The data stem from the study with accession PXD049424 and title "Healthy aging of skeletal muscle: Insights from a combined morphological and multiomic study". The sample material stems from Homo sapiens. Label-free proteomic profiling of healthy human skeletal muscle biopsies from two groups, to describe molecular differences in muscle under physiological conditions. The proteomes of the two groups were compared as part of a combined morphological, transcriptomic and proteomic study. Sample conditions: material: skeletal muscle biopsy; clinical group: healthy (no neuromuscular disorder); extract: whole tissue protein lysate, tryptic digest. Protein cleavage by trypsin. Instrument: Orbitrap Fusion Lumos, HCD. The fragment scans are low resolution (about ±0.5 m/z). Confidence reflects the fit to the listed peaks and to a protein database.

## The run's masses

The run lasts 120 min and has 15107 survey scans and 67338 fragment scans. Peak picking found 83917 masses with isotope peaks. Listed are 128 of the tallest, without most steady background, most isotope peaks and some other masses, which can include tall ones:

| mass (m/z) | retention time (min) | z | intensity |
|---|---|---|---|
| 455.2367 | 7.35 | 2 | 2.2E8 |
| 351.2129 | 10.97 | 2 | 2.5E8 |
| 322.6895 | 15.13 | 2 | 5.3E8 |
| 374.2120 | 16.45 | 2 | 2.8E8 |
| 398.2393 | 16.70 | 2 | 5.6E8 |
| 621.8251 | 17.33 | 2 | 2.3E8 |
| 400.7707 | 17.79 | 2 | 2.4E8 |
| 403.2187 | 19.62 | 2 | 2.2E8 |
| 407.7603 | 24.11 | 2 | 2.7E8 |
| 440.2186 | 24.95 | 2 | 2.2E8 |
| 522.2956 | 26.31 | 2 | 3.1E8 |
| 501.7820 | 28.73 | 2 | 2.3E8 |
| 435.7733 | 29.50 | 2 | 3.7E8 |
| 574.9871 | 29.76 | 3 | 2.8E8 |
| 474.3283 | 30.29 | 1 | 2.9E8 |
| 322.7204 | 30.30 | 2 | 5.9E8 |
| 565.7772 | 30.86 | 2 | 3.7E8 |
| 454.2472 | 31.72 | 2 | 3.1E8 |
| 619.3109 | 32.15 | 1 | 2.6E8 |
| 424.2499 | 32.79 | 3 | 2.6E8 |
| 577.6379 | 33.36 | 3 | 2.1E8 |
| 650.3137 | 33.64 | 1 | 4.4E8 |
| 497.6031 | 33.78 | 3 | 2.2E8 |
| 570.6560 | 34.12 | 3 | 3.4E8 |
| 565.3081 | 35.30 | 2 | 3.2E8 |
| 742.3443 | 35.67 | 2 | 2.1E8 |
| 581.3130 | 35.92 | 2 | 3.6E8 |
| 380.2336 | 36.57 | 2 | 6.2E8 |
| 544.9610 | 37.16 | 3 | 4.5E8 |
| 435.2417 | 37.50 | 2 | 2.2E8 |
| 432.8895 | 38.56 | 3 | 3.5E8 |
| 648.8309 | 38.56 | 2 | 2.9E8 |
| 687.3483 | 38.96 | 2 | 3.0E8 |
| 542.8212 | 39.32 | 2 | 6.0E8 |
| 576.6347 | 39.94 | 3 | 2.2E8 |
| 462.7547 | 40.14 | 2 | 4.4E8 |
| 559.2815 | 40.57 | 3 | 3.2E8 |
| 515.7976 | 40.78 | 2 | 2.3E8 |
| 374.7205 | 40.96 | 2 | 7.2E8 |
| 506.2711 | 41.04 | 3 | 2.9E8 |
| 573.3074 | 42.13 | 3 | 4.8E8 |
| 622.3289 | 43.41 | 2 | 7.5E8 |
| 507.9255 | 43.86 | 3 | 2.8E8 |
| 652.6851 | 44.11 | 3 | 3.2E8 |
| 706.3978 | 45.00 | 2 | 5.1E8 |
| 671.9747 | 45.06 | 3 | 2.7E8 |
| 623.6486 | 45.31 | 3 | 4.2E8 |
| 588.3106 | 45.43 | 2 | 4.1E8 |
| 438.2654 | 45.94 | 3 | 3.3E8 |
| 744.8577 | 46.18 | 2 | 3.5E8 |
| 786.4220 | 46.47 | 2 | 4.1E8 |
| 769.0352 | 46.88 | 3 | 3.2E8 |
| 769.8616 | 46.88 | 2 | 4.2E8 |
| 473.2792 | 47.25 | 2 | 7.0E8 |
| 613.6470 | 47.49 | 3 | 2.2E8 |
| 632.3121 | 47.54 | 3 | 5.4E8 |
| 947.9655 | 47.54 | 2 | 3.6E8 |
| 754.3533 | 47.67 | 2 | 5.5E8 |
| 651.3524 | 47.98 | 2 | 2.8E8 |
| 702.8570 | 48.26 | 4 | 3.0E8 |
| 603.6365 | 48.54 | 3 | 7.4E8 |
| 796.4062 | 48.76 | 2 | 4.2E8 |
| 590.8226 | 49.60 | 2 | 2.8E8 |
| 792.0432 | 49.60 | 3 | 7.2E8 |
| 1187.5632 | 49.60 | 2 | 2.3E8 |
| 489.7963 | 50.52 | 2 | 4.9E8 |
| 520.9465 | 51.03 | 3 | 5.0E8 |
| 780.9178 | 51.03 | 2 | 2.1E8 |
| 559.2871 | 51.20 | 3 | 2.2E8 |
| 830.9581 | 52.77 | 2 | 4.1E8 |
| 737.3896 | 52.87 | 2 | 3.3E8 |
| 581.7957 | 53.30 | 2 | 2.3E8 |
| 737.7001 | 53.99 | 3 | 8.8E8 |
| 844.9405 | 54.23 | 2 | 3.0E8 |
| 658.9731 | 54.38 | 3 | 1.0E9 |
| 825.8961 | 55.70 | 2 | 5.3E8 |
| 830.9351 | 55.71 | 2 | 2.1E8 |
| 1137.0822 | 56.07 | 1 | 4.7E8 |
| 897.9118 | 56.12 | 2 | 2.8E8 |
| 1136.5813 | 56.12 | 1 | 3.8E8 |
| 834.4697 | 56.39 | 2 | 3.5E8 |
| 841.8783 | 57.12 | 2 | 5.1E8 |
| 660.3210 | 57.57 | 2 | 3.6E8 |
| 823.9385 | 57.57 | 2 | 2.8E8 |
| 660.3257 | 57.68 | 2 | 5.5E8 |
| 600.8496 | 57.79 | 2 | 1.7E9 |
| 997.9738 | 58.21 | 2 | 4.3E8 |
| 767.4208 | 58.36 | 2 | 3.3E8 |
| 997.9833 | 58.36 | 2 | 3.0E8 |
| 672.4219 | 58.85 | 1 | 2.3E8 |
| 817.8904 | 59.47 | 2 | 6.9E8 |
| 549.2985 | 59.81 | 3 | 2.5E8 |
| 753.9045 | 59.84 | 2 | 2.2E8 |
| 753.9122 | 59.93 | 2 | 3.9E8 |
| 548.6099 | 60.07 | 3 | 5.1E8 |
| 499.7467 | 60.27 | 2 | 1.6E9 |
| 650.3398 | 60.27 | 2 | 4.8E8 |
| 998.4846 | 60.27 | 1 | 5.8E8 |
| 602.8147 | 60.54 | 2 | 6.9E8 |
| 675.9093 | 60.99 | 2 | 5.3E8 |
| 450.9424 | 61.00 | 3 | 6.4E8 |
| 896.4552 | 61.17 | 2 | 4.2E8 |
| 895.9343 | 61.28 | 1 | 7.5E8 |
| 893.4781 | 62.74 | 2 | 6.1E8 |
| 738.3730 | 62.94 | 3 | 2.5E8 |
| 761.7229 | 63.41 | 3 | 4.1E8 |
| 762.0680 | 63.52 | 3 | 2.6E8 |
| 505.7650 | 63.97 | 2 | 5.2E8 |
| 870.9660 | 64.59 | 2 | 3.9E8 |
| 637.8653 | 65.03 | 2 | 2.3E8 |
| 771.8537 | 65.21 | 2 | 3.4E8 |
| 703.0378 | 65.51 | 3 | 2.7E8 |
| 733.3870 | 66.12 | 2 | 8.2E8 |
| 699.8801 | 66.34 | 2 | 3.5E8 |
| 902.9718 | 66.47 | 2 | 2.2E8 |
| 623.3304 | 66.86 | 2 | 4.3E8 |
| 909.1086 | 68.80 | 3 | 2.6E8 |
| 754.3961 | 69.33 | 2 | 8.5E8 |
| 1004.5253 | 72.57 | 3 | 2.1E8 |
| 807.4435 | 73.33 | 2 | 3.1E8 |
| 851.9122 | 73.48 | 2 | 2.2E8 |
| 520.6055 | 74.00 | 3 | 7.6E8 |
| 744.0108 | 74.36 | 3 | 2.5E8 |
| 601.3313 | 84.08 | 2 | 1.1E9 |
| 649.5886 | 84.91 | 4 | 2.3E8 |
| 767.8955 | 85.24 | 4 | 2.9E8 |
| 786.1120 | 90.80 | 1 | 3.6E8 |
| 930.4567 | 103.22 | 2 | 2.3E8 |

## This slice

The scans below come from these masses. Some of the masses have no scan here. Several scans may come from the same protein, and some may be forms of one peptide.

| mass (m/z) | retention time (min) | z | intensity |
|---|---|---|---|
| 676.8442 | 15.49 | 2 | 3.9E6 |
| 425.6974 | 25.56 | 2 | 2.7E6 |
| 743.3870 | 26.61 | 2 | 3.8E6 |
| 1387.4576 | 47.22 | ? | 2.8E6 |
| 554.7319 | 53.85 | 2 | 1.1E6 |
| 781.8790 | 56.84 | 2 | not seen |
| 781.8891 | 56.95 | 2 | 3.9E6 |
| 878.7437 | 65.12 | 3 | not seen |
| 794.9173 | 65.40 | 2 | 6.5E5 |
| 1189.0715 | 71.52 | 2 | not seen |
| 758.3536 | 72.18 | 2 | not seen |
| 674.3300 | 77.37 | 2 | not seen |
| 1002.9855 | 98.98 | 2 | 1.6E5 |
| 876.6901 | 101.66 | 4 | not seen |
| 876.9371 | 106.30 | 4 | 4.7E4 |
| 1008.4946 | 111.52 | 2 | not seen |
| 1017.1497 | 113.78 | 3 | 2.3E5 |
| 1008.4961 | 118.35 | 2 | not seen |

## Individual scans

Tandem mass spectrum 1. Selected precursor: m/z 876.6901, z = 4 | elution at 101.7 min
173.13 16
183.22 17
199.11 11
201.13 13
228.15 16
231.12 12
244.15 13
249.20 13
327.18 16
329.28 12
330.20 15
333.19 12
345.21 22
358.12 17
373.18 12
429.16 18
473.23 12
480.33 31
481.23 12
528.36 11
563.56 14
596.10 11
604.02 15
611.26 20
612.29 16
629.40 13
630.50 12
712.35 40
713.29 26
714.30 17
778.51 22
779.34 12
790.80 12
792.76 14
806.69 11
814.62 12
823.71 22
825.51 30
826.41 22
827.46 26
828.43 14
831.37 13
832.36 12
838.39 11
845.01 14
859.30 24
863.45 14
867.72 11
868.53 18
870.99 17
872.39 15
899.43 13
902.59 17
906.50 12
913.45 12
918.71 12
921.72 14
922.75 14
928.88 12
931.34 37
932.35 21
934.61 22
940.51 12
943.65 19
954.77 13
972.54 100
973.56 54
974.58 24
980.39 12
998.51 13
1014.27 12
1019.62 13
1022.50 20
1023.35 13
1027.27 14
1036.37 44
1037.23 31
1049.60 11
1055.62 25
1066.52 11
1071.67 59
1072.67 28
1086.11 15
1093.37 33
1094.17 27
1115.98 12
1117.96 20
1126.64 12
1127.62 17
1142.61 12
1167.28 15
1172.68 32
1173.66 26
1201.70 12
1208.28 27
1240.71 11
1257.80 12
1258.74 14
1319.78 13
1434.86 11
Top hit: LNVKNEELDAMMKEASGPINFTVFLTMFGEK (99%)
Peaks accounted for: b2 or b4^2+ = 228.15, b3 = 327.18, y3 = 333.19, y4 = 480.33, y4 M+1 = 481.23, b9^2+ = 528.36, y5 = 611.26, b11^2+ = 629.40, y6 = 712.35, b14^2+ = 823.71, y7 = 825.51, b7 = 827.46, b7 M+1 = 828.43, parent-18^4+ = 872.39, b16^2+ = 902.59, b17^2+ = 931.34, b8 = 940.51, y8 = 972.54, y8 M+1 = 973.56, b19-18^2+ = 1027.27, b19^2+ = 1036.37, b9 = 1055.62, y9 = 1071.67, y9 M+1 = 1072.67, b20^2+ = 1093.37, b10 = 1126.64, y10 = 1172.68, y10 M+1 = 1173.66, b22-18^2+ = 1208.28, b23-18^2+ or b11 = 1257.80, y11 = 1319.78

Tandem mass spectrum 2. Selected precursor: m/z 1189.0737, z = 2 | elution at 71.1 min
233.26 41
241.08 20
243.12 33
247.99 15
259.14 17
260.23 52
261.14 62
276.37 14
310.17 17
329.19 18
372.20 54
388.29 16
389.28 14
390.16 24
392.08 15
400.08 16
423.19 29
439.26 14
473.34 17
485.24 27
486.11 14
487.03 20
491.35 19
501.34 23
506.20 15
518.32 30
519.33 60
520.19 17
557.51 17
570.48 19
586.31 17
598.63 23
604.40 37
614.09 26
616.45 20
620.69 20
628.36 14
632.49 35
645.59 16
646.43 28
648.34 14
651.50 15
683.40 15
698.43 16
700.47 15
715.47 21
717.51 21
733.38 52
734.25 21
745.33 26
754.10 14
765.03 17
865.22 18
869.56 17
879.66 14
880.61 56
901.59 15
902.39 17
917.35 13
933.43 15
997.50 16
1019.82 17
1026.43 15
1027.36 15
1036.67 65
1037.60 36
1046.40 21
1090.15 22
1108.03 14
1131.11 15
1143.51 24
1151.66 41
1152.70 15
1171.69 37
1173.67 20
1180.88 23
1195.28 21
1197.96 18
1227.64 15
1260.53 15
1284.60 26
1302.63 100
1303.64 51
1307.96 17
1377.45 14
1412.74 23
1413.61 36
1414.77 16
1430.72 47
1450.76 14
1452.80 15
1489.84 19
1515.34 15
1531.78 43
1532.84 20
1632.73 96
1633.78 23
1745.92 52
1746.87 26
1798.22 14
Top hit: FLEELLTTQC[Trioxidation]DRFSQEEIK (85%) or another sequence or form (15%)
Peaks accounted for: a2 = 233.26, y2 = 260.23, b2 = 261.14, y3 = 389.28, b3 = 390.16, a4 = 491.35, b4-18 or y4-17 = 501.34, y4 = 518.32, b4 = 519.33, b4 M+1 = 520.19, a5 = 604.40, b5 = 632.49, y5 = 646.43, y6-18 = 715.47, a6 = 717.51, y6 = 733.38, y6 M+1 = 734.25, y7 = 880.61, y8 = 1036.67, y8 M+1 = 1037.60, y9 = 1151.66, y9 M+1 = 1152.70, y10-18 = 1284.60, y10 = 1302.63, y10 M+1 = 1303.64, y11-18 = 1412.74, y11 = 1430.72, y12 = 1531.78, y12 M+1 = 1532.84, y13 = 1632.73, y13 M+1 = 1633.78, y14 = 1745.92, y14 M+1 = 1746.87

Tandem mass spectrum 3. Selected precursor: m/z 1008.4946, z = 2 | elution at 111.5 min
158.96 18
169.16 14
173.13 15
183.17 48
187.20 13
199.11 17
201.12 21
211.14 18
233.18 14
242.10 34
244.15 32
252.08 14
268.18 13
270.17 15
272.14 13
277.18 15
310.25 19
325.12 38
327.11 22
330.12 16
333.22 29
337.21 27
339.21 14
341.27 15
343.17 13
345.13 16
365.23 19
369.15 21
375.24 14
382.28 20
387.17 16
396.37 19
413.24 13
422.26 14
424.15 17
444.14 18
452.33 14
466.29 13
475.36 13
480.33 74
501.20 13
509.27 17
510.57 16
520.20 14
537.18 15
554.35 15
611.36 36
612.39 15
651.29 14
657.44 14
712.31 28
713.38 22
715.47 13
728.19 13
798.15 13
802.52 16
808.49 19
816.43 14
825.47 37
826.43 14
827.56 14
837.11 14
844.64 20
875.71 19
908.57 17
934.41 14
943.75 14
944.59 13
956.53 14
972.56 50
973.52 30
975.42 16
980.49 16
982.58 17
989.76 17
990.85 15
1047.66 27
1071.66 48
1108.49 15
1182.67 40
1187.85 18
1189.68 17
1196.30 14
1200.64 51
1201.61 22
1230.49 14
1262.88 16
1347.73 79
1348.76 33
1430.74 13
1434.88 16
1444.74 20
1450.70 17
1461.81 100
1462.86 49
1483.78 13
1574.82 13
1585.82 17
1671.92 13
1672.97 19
Compared with scan 1, this peptide measures about 1487.76 Da lighter. The peaks in common include scan 1's y3, y4, y5, y6, y7, y8 and y9.
Top hit: EASGPINFT[Formyl]VFLTMFGEK (90%)
Peaks accounted for: a2 = 173.13, b2-18 = 183.17, b2 = 201.12, b3-18 = 270.17, b4-18 = 327.11, y3 = 333.22, b4 = 345.13, b5-18 = 424.15, y4 = 480.33, y5 = 611.36, y5 M+1 = 612.39, b7-18 = 651.29, y6 = 712.31, y7-17 = 808.49, b8 = 816.43, y7 = 825.47, y7 M+1 = 826.43, y16^2+ = 908.57, y8 = 972.56, y8 M+1 = 973.52, y9 = 1071.66, y10 = 1200.64, y10 M+1 = 1201.61, y11 = 1347.73, y11 M+1 = 1348.76, y12-17 = 1444.74, y12 = 1461.81, y12 M+1 = 1462.86, y13 = 1574.82, y14 = 1671.92

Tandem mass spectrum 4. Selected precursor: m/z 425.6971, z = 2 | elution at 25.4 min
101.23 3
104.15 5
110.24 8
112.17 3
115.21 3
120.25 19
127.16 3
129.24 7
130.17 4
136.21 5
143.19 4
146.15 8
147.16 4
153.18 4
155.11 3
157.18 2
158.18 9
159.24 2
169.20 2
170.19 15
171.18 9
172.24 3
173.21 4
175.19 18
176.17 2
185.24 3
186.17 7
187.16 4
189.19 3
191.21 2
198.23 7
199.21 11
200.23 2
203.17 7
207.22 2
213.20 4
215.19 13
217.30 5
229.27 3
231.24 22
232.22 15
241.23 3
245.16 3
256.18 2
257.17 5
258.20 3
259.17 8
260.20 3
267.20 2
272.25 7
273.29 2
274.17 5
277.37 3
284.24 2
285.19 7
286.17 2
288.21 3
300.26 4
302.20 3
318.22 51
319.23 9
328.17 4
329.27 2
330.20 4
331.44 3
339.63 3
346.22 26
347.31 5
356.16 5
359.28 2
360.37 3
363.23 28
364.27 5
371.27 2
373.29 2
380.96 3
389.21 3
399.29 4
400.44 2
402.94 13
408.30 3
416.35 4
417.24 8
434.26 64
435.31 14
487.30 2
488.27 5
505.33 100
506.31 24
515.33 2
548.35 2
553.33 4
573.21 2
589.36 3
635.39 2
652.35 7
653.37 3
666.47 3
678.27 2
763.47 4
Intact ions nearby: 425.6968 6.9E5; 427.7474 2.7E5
Top hit: D[Dehydrated]TFAAMGR (55%) or DT[Dehydrated]FAAMGR (35%)
Peaks accounted for under the best match: imm M = 104.15, imm F = 120.25, y1-18 = 157.18, y1-17 = 158.18, y1 = 175.19, b2 = 199.21, y2-17 = 215.19, y2 = 232.22, a3 = 318.22, b3-18 = 328.17, b3 = 346.22, y3 = 363.23, y3 M+1 = 364.27, b4-18 = 399.29, y4 = 434.26, y4 M+1 = 435.31, y5 = 505.33, y5 M+1 = 506.31, y6-17 = 635.39, y6 = 652.35, y6 M+1 = 653.37

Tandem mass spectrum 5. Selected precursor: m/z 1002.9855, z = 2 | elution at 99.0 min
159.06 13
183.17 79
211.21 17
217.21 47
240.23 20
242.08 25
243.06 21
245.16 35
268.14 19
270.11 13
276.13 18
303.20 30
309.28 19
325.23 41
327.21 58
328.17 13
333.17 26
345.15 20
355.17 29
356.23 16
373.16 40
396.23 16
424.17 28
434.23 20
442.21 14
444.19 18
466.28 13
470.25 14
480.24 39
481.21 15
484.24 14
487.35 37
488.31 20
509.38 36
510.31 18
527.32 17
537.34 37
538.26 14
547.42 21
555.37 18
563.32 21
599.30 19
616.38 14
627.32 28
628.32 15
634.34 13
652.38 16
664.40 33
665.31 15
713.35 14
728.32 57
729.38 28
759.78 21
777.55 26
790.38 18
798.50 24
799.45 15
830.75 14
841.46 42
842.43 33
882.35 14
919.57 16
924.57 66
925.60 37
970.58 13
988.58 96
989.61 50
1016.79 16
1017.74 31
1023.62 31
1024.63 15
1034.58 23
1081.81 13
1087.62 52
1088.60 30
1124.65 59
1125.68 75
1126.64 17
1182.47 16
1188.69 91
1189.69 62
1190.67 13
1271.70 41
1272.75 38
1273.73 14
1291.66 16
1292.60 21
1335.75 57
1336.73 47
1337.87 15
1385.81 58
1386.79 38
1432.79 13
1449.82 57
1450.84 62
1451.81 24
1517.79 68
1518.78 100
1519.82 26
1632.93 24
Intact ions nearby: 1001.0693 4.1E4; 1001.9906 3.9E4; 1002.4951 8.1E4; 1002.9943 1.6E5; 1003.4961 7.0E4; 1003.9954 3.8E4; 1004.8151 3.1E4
Compared with scan 3, this peptide measures about 11.02 Da lighter. The peaks in common include that scan's b4, y3 and y4. Moved by the same mass: scan 3's y12 to 1450.84.
Top hit: EASGPIN[Deamidated]FTVFLTM[Oxidation]FGEK (65%) or EASGPINFTVFLTM[Oxidation]FGEK isolated at M+1 (20%) or another sequence or form (15%)
Peaks accounted for under the best match: b2-18 = 183.17, b3-18 = 270.11, y2 = 276.13, b4-18 = 327.21, y3 = 333.17, b4 = 345.15, b5-18 = 424.17, b5 = 442.21, y4 = 480.24, y4 M+1 = 481.21, a6 = 527.32, b6-18 = 537.34, b6-18 M+1 = 538.26, b6 = 555.37, y5 = 627.32, y5 M+1 = 628.32, b7-18 = 652.38, y6 = 728.32, y6 M+1 = 729.38, y7 = 841.46, y8-18 = 970.58, y8 = 988.58, y8 M+1 = 989.61, y9 = 1087.62, y9 M+1 = 1088.60, y10 = 1188.69, y10 M+1 = 1189.69, y11 = 1335.75, y11 M+1 = 1336.73, y12-18 = 1432.79, y12 = 1450.84, y12 M+1 = 1451.81

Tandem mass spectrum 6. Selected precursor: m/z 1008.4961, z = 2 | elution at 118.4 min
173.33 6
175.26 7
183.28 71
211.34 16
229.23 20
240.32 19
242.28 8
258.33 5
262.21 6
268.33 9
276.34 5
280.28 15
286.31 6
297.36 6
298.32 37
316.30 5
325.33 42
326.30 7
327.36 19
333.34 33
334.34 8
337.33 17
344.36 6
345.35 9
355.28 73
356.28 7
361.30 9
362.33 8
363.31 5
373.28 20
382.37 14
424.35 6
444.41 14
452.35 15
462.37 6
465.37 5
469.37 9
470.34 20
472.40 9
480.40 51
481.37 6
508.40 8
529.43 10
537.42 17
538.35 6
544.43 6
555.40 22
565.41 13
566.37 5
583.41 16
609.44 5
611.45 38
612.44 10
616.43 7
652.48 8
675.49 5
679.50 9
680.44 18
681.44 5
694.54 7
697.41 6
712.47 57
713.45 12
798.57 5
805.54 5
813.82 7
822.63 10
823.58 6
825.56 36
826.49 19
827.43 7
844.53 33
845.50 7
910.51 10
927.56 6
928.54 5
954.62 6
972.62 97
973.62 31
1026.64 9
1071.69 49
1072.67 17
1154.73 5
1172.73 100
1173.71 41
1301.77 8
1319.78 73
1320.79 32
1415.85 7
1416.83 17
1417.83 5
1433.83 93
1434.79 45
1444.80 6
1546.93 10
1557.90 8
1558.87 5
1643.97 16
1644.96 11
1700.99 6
Top hit: [Formyl]-EASGPINFTVFLTMFGEK (35%) or EAS[Formyl]GPINFTVFLTMFGEK (10%) or another sequence or form (55%)
Peaks accounted for under the best match: b2-18 = 211.34, b2 = 229.23, y2-18 = 258.33, y2 = 276.34, b3-18 = 298.32, y3 = 333.34, a4 = 345.35, b4-18 = 355.28, b4 = 373.28, b5-18 = 452.35, y4-18 = 462.37, b5 = 470.34, y4 = 480.40, y4 M+1 = 481.37, a6 = 555.40, b6-18 = 565.41, b6 = 583.41, y5 = 611.45, y5 M+1 = 612.44, b7-18 = 679.50, b7-17 = 680.44, b7-17 M+1 = 681.44, y6-18 = 694.54, b7 = 697.41, y6 = 712.47, y6 M+1 = 713.45, y14^2+ = 822.63, y7 = 825.56, b8 = 844.53, b8 M+1 = 845.50, b9-18 = 927.56, y8-18 = 954.62, y8 = 972.62, y8 M+1 = 973.62, b10-18 = 1026.64, y9 = 1071.69, y9 M+1 = 1072.67, y10-18 = 1154.73, y10 = 1172.73, y10 M+1 = 1173.71, y11-18 = 1301.77, y11 = 1319.78, y11 M+1 = 1320.79, y12-18 = 1415.85, y12-17 = 1416.83, y12-17 M+1 = 1417.83, y12 = 1433.83, y12 M+1 = 1434.79, y13 = 1546.93, y14 = 1643.97, y14 M+1 = 1644.96, y15 = 1700.99

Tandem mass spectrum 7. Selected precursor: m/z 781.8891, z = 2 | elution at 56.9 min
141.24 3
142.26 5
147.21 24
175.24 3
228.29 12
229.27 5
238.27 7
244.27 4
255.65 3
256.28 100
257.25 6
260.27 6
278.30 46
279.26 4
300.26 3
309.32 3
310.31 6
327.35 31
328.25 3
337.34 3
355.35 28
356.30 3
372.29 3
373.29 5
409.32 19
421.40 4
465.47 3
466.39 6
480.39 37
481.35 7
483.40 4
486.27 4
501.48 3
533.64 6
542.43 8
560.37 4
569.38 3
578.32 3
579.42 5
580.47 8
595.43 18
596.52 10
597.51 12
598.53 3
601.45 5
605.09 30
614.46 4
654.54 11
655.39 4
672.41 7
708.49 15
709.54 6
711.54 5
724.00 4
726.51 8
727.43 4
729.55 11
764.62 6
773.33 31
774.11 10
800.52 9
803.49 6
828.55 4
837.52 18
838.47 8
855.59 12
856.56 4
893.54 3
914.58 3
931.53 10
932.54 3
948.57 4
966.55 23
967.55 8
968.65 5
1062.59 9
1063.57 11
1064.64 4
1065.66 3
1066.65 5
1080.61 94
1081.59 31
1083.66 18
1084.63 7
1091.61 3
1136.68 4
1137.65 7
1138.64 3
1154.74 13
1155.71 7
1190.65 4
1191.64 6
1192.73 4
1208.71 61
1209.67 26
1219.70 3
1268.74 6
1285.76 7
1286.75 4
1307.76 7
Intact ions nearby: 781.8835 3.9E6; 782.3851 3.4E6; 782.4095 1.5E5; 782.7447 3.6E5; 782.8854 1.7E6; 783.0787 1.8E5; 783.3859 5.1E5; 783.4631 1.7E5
Top hit: [Formyl]-LNVKNEELDAMMK (85%) or another sequence or form (15%)
Peaks accounted for: b1 = 142.26, y1 = 147.21, a2 = 228.29, b2-18 = 238.27, b2 = 256.28, y2-18 = 260.27, y2 = 278.30, a3 = 327.35, b3-18 = 337.34, b3 = 355.35, b3 M+1 = 356.30, y3 = 409.32, b4-18 = 465.47, b4-17 = 466.39, y4 = 480.39, y4 M+1 = 481.35, b4 = 483.40, b5-18 = 579.42, b5-17 = 580.47, y5 = 595.43, b5 = 597.51, b5 M+1 = 598.53, y10^2+ = 605.09, y11^2+ = 654.54, y6 = 708.49, b6 = 726.51, b6 M+1 = 727.43, parent-18^2+ = 773.33, y7 = 837.52, b7 = 855.59, b7 M+1 = 856.56, y8-18 = 948.57, y8 = 966.55, y8 M+1 = 967.55, b8 = 968.65, y9-18 = 1062.59, y9-17 = 1063.57, y9-17 M+1 = 1064.64, b9-17 = 1066.65, y9 = 1080.61, y9 M+1 = 1081.59, b9 = 1083.66, b9 M+1 = 1084.63, b10-18 = 1136.68, b10-17 = 1137.65, b10-17 M+1 = 1138.64, b10 = 1154.74, b10 M+1 = 1155.71, y10-18 = 1190.65, y10-17 = 1191.64, y10-17 M+1 = 1192.73, y10 = 1208.71, y10 M+1 = 1209.67, b11-17 = 1268.74, b11 = 1285.76, b11 M+1 = 1286.75, y11 = 1307.76

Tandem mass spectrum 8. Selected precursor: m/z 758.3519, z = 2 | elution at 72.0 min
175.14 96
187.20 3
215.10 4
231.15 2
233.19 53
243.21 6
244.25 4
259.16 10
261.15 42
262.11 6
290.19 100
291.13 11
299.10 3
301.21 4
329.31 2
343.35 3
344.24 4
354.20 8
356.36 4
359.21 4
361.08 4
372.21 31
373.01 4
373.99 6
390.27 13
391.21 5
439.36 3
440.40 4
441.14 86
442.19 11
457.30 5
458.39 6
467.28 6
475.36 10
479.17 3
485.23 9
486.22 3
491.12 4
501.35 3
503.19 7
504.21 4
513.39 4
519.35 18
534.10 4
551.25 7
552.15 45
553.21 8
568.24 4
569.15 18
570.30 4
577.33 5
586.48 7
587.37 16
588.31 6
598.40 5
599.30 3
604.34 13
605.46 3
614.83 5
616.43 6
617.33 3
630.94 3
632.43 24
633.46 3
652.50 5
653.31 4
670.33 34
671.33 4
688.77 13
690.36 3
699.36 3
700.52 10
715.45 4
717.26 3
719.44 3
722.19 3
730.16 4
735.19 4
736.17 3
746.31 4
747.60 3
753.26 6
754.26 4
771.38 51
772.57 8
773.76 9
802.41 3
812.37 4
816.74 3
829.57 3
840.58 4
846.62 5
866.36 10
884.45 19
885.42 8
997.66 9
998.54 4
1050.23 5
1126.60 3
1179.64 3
Against scan 2, this peptide measures about 861.44 Da lighter. Recurring here: that scan's b2, b3, b4 and b5. Shifted by that mass: that scan's y8 to 175.14 (y1 here), y9 to 290.19 (y2 here), y10 to 441.14 (y3 here), y11 to 569.15 (y4 here), y12 to 670.33 (y5 here).
Top hit: FLEELLTTQC[Trioxidation]DR (90%)
Peaks accounted for: y1 = 175.14, a2 = 233.19, b2-18 = 243.21, b2 = 261.15, y2 = 290.19, b3-18 = 372.21, b3-18 M+1 = 373.01, b3 = 390.27, y3 = 441.14, y3 M+1 = 442.19, b4-18 = 501.35, b4 = 519.35, y4-18 = 551.25, y4 = 569.15, y4 M+1 = 570.30, a5 = 604.34, b5 = 632.43, b5 M+1 = 633.46, y5 = 670.33, y5 M+1 = 671.33, y6 = 771.38, y6 M+1 = 772.57, b7 = 846.62, y7-18 = 866.36, y7 = 884.45, y7 M+1 = 885.42, y8 = 997.66, y8 M+1 = 998.54, y9 = 1126.60

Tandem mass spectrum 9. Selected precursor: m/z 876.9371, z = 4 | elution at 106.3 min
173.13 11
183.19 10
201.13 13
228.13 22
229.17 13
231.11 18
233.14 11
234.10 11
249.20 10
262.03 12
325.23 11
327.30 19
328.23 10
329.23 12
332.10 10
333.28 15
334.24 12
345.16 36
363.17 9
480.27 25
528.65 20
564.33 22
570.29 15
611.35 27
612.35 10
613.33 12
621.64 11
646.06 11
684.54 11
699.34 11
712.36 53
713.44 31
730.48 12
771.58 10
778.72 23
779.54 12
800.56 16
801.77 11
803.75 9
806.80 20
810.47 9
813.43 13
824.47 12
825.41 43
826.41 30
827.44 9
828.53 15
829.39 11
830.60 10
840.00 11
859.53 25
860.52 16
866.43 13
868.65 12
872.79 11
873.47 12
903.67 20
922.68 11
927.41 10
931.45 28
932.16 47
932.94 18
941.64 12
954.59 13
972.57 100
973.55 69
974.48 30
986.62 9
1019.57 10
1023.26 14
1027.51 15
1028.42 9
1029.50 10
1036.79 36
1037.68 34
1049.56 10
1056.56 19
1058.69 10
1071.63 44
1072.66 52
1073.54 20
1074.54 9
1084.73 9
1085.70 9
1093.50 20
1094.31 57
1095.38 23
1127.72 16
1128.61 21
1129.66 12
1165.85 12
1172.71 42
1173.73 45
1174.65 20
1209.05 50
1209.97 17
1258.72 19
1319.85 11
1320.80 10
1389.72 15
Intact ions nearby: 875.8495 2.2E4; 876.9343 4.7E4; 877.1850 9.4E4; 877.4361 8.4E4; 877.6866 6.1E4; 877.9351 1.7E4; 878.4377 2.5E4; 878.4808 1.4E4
Compared with scan 1, the neutral mass is about 0.99 Da heavier. The peaks in common include that scan's y4, y5, y6, y7, y8, y9, y10 and y11.
Top hit: LN[Deamidated]VKNEELDAMMKEASGPINFTVFLTMFGEK (50%) or LNVKN[Deamidated]EELDAMMKEASGPINFTVFLTMFGEK (45%)
Peaks accounted for under the best match: y3 = 333.28, y4 = 480.27, b10^2+ = 564.33, b5 = 570.29, y5 = 611.35, y5 M+1 = 612.35, b6 = 699.34, y6 = 712.36, y6 M+1 = 713.44, b7-18 = 810.47, y7 = 825.41, b7 = 828.53, b15^2+ = 859.53, parent-18^4+ = 872.79, b17-18^2+ = 922.68, b17^2+ = 931.45, b8 = 941.64, y8 = 972.57, y8 M+1 = 973.55, b19^2+ = 1036.79, b9 = 1056.56, y19^2+ = 1058.69, y9 = 1071.63, b20-18^2+ = 1084.73, b10 = 1127.72, y10 = 1172.71, y11 = 1319.85, y11 M+1 = 1320.80, b12 = 1389.72

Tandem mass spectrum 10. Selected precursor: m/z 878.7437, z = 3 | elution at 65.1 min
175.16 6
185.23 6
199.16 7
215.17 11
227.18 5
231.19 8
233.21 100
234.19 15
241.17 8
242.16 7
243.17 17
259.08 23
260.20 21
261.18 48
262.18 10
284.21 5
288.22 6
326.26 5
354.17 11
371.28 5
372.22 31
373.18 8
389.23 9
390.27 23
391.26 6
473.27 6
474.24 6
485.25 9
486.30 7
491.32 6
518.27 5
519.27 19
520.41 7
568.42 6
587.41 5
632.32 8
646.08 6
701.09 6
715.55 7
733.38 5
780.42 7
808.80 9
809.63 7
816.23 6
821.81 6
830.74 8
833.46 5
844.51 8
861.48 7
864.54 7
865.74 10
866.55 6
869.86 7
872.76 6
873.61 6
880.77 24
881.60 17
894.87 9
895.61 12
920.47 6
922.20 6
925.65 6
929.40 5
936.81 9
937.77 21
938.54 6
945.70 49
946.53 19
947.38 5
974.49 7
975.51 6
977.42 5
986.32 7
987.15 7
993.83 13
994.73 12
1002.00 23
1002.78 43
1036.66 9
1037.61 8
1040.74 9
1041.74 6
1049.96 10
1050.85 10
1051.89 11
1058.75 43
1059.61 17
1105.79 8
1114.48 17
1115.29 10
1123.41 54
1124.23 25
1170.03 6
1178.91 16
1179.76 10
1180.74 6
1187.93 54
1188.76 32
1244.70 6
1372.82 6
Against scan 2, this peptide measures about 257.08 Da heavier. Shared peaks include scan 2's b2, b3, b4, b5, y3, y4, y6 and y8.
Top hit: FLEELLTTQC[Glutathione]DRFSQEEIK (85%) or another sequence or form (15%)
Peaks accounted for: a2 = 233.21, b2-18 or y2-17 = 243.17, b2 = 261.18, y3-18 = 371.28, b3-18 or y3-17 = 372.22, y3 = 389.23, b3 = 390.27, b3 M+1 = 391.26, a4 = 491.32, y4 = 518.27, b4 = 519.27, b4 M+1 = 520.41, b5 = 632.32, y6 = 733.38, y10^2+ = 780.42, y11^2+ = 844.51, y12^2+ = 894.87, y13^2+ = 945.70, y14^2+ = 1002.00, y8 = 1036.66, y15^2+ = 1058.75, b16^2+ or y16^2+ = 1123.41, b17^2+ or y17^2+ = 1187.93

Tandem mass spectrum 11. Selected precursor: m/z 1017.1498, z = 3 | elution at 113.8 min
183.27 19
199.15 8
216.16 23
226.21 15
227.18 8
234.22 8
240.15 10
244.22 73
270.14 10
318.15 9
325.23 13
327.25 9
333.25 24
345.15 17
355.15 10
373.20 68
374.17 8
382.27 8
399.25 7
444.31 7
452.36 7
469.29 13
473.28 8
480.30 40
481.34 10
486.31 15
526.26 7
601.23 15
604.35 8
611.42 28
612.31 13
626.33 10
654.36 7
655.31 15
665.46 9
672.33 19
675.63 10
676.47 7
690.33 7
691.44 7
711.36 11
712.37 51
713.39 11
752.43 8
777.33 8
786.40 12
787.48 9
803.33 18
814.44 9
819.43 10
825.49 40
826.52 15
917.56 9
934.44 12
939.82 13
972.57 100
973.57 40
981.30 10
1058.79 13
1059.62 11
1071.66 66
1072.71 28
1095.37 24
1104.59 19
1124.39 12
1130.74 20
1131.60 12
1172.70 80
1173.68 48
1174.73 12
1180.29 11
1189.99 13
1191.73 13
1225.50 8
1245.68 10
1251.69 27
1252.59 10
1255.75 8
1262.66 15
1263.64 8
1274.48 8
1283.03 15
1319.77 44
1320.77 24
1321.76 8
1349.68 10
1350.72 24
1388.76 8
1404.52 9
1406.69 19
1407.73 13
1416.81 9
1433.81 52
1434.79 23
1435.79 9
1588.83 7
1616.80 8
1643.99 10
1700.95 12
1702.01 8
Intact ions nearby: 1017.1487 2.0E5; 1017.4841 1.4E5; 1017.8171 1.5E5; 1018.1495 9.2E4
Relative to scan 1, the neutral mass is about 454.30 Da lighter. The peaks in common include scan 1's y4, y5, y6, y7, y8, y9, y10 and y11. Moved by the same mass, divided by the ion's charge: scan 1's b7 to 373.20 (b3 here), b8 to 486.31 (b4 here), b9 to 601.23 (b5 here), b10 to 672.33 (b6 here), b16^2+ to 675.63 (b12^2+ here).
Top hit: NEELDAMMKEASGPINFTVFLTMFGEK (99%)
Peaks accounted for: a2 = 216.16, b2-18 = 226.21, b2 = 244.22, y3 = 333.25, a3 = 345.15, b3 = 373.20, b3 M+1 = 374.17, b4-17 = 469.29, y4 = 480.30, y4 M+1 = 481.34, b4 = 486.31, b5 = 601.23, y5 = 611.42, y5 M+1 = 612.31, b6-18 = 654.36, b6-17 = 655.31, b6 = 672.33, b12^2+ = 675.63, y6 = 712.37, y6 M+1 = 713.39, b14^2+ = 752.43, b7-17 = 786.40, b7 = 803.33, y7 = 825.49, y7 M+1 = 826.52, b8 = 934.44, b17^2+ = 939.82, y8 = 972.57, y8 M+1 = 973.57, y19^2+ = 1058.79, y9 = 1071.66, y9 M+1 = 1072.71, y20^2+ = 1124.39, y10 = 1172.70, y10 M+1 = 1173.68, y21^2+ = 1189.99, b10 = 1191.73, y22^2+ = 1225.50, b11 = 1262.66, b11 M+1 = 1263.64, y23^2+ = 1283.03, y11 = 1319.77, y11 M+1 = 1320.77, b12 = 1349.68, b13-18 = 1388.76, b13 = 1406.69, b13 M+1 = 1407.73, y12-17 = 1416.81, y12 = 1433.81, y12 M+1 = 1434.79, a15 = 1588.83, b15 = 1616.80, y14 = 1643.99, y15 = 1700.95, y15 M+1 = 1702.01

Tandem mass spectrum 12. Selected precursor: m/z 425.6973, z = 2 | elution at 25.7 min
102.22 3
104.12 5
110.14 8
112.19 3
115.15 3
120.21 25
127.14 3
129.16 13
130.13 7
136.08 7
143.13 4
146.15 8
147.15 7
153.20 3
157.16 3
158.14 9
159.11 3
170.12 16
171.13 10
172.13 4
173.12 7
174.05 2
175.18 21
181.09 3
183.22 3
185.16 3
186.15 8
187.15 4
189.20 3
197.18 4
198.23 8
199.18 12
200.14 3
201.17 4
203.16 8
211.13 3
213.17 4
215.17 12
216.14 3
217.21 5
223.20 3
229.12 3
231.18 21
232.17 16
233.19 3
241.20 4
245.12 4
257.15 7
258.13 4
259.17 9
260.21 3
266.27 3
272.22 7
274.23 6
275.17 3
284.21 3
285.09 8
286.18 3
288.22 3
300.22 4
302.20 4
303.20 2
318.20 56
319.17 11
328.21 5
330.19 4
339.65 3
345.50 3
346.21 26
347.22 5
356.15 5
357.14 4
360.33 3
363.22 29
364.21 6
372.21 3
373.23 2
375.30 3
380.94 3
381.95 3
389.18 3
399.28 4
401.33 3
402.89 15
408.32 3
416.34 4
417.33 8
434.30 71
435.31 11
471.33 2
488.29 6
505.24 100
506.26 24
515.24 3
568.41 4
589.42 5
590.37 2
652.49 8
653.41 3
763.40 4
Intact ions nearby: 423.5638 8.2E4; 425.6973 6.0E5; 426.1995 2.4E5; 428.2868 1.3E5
Top hit: D[Dehydrated]TFAAMGR (55%) or DT[Dehydrated]FAAMGR (35%)
Peaks accounted for under the best match: imm M = 104.12, imm F = 120.21, y1-18 = 157.16, y1-17 = 158.14, y1 = 175.18, b2-18 = 181.09, b2 = 199.18, y2-17 = 215.17, y2 = 232.17, a3 = 318.20, b3-18 = 328.21, b3 = 346.21, y3 = 363.22, y3 M+1 = 364.21, y4 = 434.30, y4 M+1 = 435.31, y5 = 505.24, y5 M+1 = 506.26

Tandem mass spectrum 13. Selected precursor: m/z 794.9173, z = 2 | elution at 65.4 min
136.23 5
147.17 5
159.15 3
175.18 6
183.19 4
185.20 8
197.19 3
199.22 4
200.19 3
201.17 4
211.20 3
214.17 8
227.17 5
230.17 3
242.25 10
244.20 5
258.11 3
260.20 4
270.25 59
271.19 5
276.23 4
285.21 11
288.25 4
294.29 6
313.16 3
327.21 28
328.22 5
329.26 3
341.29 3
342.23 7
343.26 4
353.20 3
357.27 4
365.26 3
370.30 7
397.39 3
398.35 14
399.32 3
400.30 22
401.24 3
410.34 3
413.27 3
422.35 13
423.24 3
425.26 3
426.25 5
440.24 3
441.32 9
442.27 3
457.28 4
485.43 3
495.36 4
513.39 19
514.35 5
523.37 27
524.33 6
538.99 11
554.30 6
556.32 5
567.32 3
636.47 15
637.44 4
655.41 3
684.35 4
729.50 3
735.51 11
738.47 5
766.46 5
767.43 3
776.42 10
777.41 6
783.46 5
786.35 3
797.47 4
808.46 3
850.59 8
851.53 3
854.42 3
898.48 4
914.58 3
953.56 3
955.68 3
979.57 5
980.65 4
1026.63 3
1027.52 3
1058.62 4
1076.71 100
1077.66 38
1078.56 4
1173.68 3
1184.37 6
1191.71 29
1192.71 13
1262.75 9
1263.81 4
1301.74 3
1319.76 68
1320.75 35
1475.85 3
Top hit: LK[Formyl]GADPEDVITGAFK (85%) or another sequence or form (15%)
Peaks accounted for: y1 = 147.17, a2 = 242.25, b2 = 270.25, y2-18 = 276.23, y2 = 294.29, b3 = 327.21, y3 = 365.26, b4 = 398.35, b4 M+1 = 399.32, y4 = 422.35, y4 M+1 = 423.24, a5 = 485.43, b5-18 = 495.36, b5 = 513.39, b5 M+1 = 514.35, y5 = 523.37, y5 M+1 = 524.33, y10^2+ = 538.99, y6 = 636.47, y6 M+1 = 637.44, y7 = 735.51, y14^2+ = 738.47, y8 = 850.59, y8 M+1 = 851.53, b8 = 854.42, b9 = 953.56, y9 = 979.57, y10-18 = 1058.62, y10 = 1076.71, y10 M+1 = 1077.66, y11-18 = 1173.68, y11 = 1191.71, y11 M+1 = 1192.71, y12 = 1262.75, y12 M+1 = 1263.81, y13-18 = 1301.74, y13 = 1319.76, y13 M+1 = 1320.75, y14 = 1475.85

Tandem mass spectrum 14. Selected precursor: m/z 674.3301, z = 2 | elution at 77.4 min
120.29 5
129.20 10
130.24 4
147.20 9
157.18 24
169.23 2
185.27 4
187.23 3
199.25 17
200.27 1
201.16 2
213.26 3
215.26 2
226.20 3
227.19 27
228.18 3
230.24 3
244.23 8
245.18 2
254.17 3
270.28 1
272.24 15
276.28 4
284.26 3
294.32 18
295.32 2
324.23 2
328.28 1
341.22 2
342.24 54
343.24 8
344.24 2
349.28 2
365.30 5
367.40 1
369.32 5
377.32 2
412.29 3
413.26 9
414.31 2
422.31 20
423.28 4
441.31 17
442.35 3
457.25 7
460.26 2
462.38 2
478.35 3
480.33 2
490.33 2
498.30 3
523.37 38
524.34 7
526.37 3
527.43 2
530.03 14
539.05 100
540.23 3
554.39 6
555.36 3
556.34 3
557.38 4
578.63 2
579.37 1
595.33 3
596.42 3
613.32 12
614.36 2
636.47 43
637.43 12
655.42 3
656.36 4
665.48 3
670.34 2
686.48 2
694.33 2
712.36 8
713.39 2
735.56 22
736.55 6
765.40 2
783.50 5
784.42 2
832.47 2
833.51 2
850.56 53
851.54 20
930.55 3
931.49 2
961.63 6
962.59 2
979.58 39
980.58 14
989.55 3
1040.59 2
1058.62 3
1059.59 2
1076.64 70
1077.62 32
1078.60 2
Against scan 13, the neutral mass is about 241.17 Da lighter. Recurring here: scan 13's y4, y5, y6, y7, y8, y9, y10 and y10^2+. Moved by the same mass: scan 13's b4 to 157.18 (b2 here), b5 to 272.24 (b3 here), b8 to 613.32 (b6 here), b9 to 712.36 (b7 here).
Top hit: [Formyl]-GADPEDVITGAFK (85%) or another sequence or form (15%)
Peaks accounted for: imm F = 120.29, y1-18 or a2 = 129.20, y1 = 147.20, b2 = 157.18, a3 = 244.23, b3-18 = 254.17, b3 = 272.24, y2-18 = 276.28, y2 = 294.32, a4 = 341.22, y3 = 365.30, b4 = 369.32, y4 = 422.31, y4 M+1 = 423.28, b5 = 498.30, y5 = 523.37, y5 M+1 = 524.34, y10-18^2+ = 530.03, y10^2+ = 539.05, b6-18 = 595.33, b6 = 613.32, b6 M+1 = 614.36, y6 = 636.47, y6 M+1 = 637.43, parent-18^2+ = 665.48, b7 = 712.36, b7 M+1 = 713.39, y7 = 735.56, y7 M+1 = 736.55, y8 = 850.56, y8 M+1 = 851.54, y9-18 = 961.63, y9 = 979.58, y9 M+1 = 980.58, y10-18 = 1058.62, y10 = 1076.64, y10 M+1 = 1077.62

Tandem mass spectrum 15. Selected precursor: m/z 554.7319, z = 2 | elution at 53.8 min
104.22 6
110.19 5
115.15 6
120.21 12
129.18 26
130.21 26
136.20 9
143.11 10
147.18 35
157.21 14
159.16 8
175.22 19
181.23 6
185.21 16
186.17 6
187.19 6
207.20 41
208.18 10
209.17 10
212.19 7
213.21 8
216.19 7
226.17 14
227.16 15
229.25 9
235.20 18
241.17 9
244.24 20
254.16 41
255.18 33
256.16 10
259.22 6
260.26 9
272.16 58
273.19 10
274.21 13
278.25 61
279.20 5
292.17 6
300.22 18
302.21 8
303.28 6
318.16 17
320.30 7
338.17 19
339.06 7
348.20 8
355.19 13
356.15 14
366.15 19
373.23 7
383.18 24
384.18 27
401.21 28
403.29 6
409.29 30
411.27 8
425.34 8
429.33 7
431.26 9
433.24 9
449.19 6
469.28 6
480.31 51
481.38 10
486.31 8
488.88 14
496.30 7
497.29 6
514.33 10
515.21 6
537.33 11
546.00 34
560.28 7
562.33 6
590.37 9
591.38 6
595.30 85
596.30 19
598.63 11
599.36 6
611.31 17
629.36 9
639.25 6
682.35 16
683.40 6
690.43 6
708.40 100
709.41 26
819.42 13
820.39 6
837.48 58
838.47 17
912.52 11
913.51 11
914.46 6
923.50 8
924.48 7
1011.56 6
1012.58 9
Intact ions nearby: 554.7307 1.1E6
Against scan 7, the neutral mass is about 454.31 Da lighter. Recurring here: scan 7's y1, y2, y3, y4, y5, y6 and y7. Moved by the same mass: scan 7's b5 to 143.11 (b1 here), b6 to 272.16 (b2 here), b7 to 401.21 (b3 here), b8 to 514.33 (b4 here), b9 to 629.36 (b5 here).
Top hit: [Formyl]-NEELDAMMK (60%) or another sequence or form (40%)
Peaks accounted for: imm M = 104.22, a1 = 115.15, y1-18 = 129.18, b1 = 143.11, y1 = 147.18, a2 = 244.24, b2-18 = 254.16, y2-18 = 260.26, b2 = 272.16, y2 = 278.25, a3 = 373.23, b3-18 = 383.18, b3-17 = 384.18, b3 = 401.21, y3 = 409.29, y4 = 480.31, y4 M+1 = 481.38, a4 = 486.31, b4-18 = 496.30, b4 = 514.33, parent-18^2+ = 546.00, y5 = 595.30, y5 M+1 = 596.30, b5-18 = 611.31, b5 = 629.36, b6-18 = 682.35, y6-18 = 690.43, y6 = 708.40, y6 M+1 = 709.41, y7-18 = 819.42, y7 = 837.48, y7 M+1 = 838.47

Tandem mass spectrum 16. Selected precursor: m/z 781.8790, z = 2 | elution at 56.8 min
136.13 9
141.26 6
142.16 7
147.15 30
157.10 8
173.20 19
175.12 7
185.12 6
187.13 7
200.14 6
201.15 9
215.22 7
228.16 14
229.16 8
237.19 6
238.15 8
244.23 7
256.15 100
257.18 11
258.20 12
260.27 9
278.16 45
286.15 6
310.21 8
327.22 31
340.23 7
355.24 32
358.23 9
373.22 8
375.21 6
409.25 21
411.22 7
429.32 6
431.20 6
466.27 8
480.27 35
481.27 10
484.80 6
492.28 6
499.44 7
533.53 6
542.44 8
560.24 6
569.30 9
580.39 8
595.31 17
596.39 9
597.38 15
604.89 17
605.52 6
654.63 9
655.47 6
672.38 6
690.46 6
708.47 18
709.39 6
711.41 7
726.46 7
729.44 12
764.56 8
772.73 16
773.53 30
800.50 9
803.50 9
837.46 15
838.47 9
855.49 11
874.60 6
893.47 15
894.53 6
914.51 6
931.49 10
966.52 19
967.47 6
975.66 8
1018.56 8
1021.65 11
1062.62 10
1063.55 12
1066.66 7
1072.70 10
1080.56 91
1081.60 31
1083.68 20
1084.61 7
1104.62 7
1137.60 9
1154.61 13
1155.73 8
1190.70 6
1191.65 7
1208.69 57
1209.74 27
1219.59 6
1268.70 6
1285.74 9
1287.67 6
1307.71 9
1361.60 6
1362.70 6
Same precursor as scan 7 and at about the same time. Shared peaks include scan 7's y5, y7, y8, y9, y10, y10^2+, y11 and y11^2+.
Top hit: [Formyl]-LNVKNEELDAMMK (90%)
Peaks accounted for: b1 = 142.16, y1 = 147.15, a2 = 228.16, b2-18 = 238.15, b2 = 256.15, y2-18 = 260.27, y2 = 278.16, a3 = 327.22, b3 = 355.24, y3 = 409.25, b4-17 = 466.27, y4 = 480.27, y4 M+1 = 481.27, b5-17 = 580.39, y5 = 595.31, y5 M+1 = 596.39, b5 = 597.38, y10^2+ = 604.89, y11^2+ = 654.63, y6-18 = 690.46, y6 or b6-18 = 708.47, y12^2+ = 711.41, b6 = 726.46, parent-18^2+ = 772.73, y7 = 837.46, b7 = 855.49, y8 = 966.52, y8 M+1 = 967.47, y9-17 = 1063.55, b9-17 = 1066.66, y9 = 1080.56, y9 M+1 = 1081.60, b9 = 1083.68, b9 M+1 = 1084.61, b10-17 = 1137.60, b10 = 1154.61, b10 M+1 = 1155.73, y10-18 = 1190.70, y10-17 = 1191.65, y10 = 1208.69, y10 M+1 = 1209.74, b11-17 = 1268.70, b11 = 1285.74, y11 = 1307.71

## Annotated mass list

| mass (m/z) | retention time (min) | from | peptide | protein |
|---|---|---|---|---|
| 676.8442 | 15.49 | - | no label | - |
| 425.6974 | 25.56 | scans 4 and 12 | D[Dehydrated]TFAAMGR (site uncertain) | MYL11 |
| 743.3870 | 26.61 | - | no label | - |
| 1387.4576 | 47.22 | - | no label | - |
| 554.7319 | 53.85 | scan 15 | [Formyl]-NEELDAMMK (uncertain) | MYL11, if the peptide is right |
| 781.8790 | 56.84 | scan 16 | [Formyl]-LNVKNEELDAMMK | MYL11 |
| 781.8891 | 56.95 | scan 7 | [Formyl]-LNVKNEELDAMMK | MYL11 |
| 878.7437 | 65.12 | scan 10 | FLEELLTTQC[Glutathione]DRFSQEEIK | MYL11 |
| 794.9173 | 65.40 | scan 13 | LK[Formyl]GADPEDVITGAFK | MYL11 |
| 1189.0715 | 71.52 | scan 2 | FLEELLTTQC[Trioxidation]DRFSQEEIK | MYL11 |
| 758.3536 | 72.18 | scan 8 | FLEELLTTQC[Trioxidation]DR | MYL11 |
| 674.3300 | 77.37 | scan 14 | [Formyl]-GADPEDVITGAFK | MYL11 |
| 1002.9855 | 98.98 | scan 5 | EASGPIN[Deamidated]FTVFLTM[Oxidation]FGEK (uncertain) | MYL11 |
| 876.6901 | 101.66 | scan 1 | LNVKNEELDAMMKEASGPINFTVFLTMFGEK | MYL11 |
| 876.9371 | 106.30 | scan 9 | LN[Deamidated]VKNEELDAMMKEASGPINFTVFLTMFGEK (site uncertain) | MYL11 |
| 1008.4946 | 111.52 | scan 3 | EASGPINFT[Formyl]VFLTMFGEK | MYL11 |
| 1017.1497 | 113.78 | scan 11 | NEELDAMMKEASGPINFTVFLTMFGEK | MYL11 |
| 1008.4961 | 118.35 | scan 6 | [Formyl]-EASGPINFTVFLTMFGEK (only a guess) | MYL11, if the peptide is right |

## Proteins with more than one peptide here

- Scans 1, 2, 3, 4, 5, 7, 8, 9, 10, 11, 12, 13, 14 and 16: 9 peptides of Myosin regulatory light chain 11 (MYL11, Q96A32). These scans cover residues 52-105 and 119-137 of its 169 residues. Scans 6 and 15 may belong here too.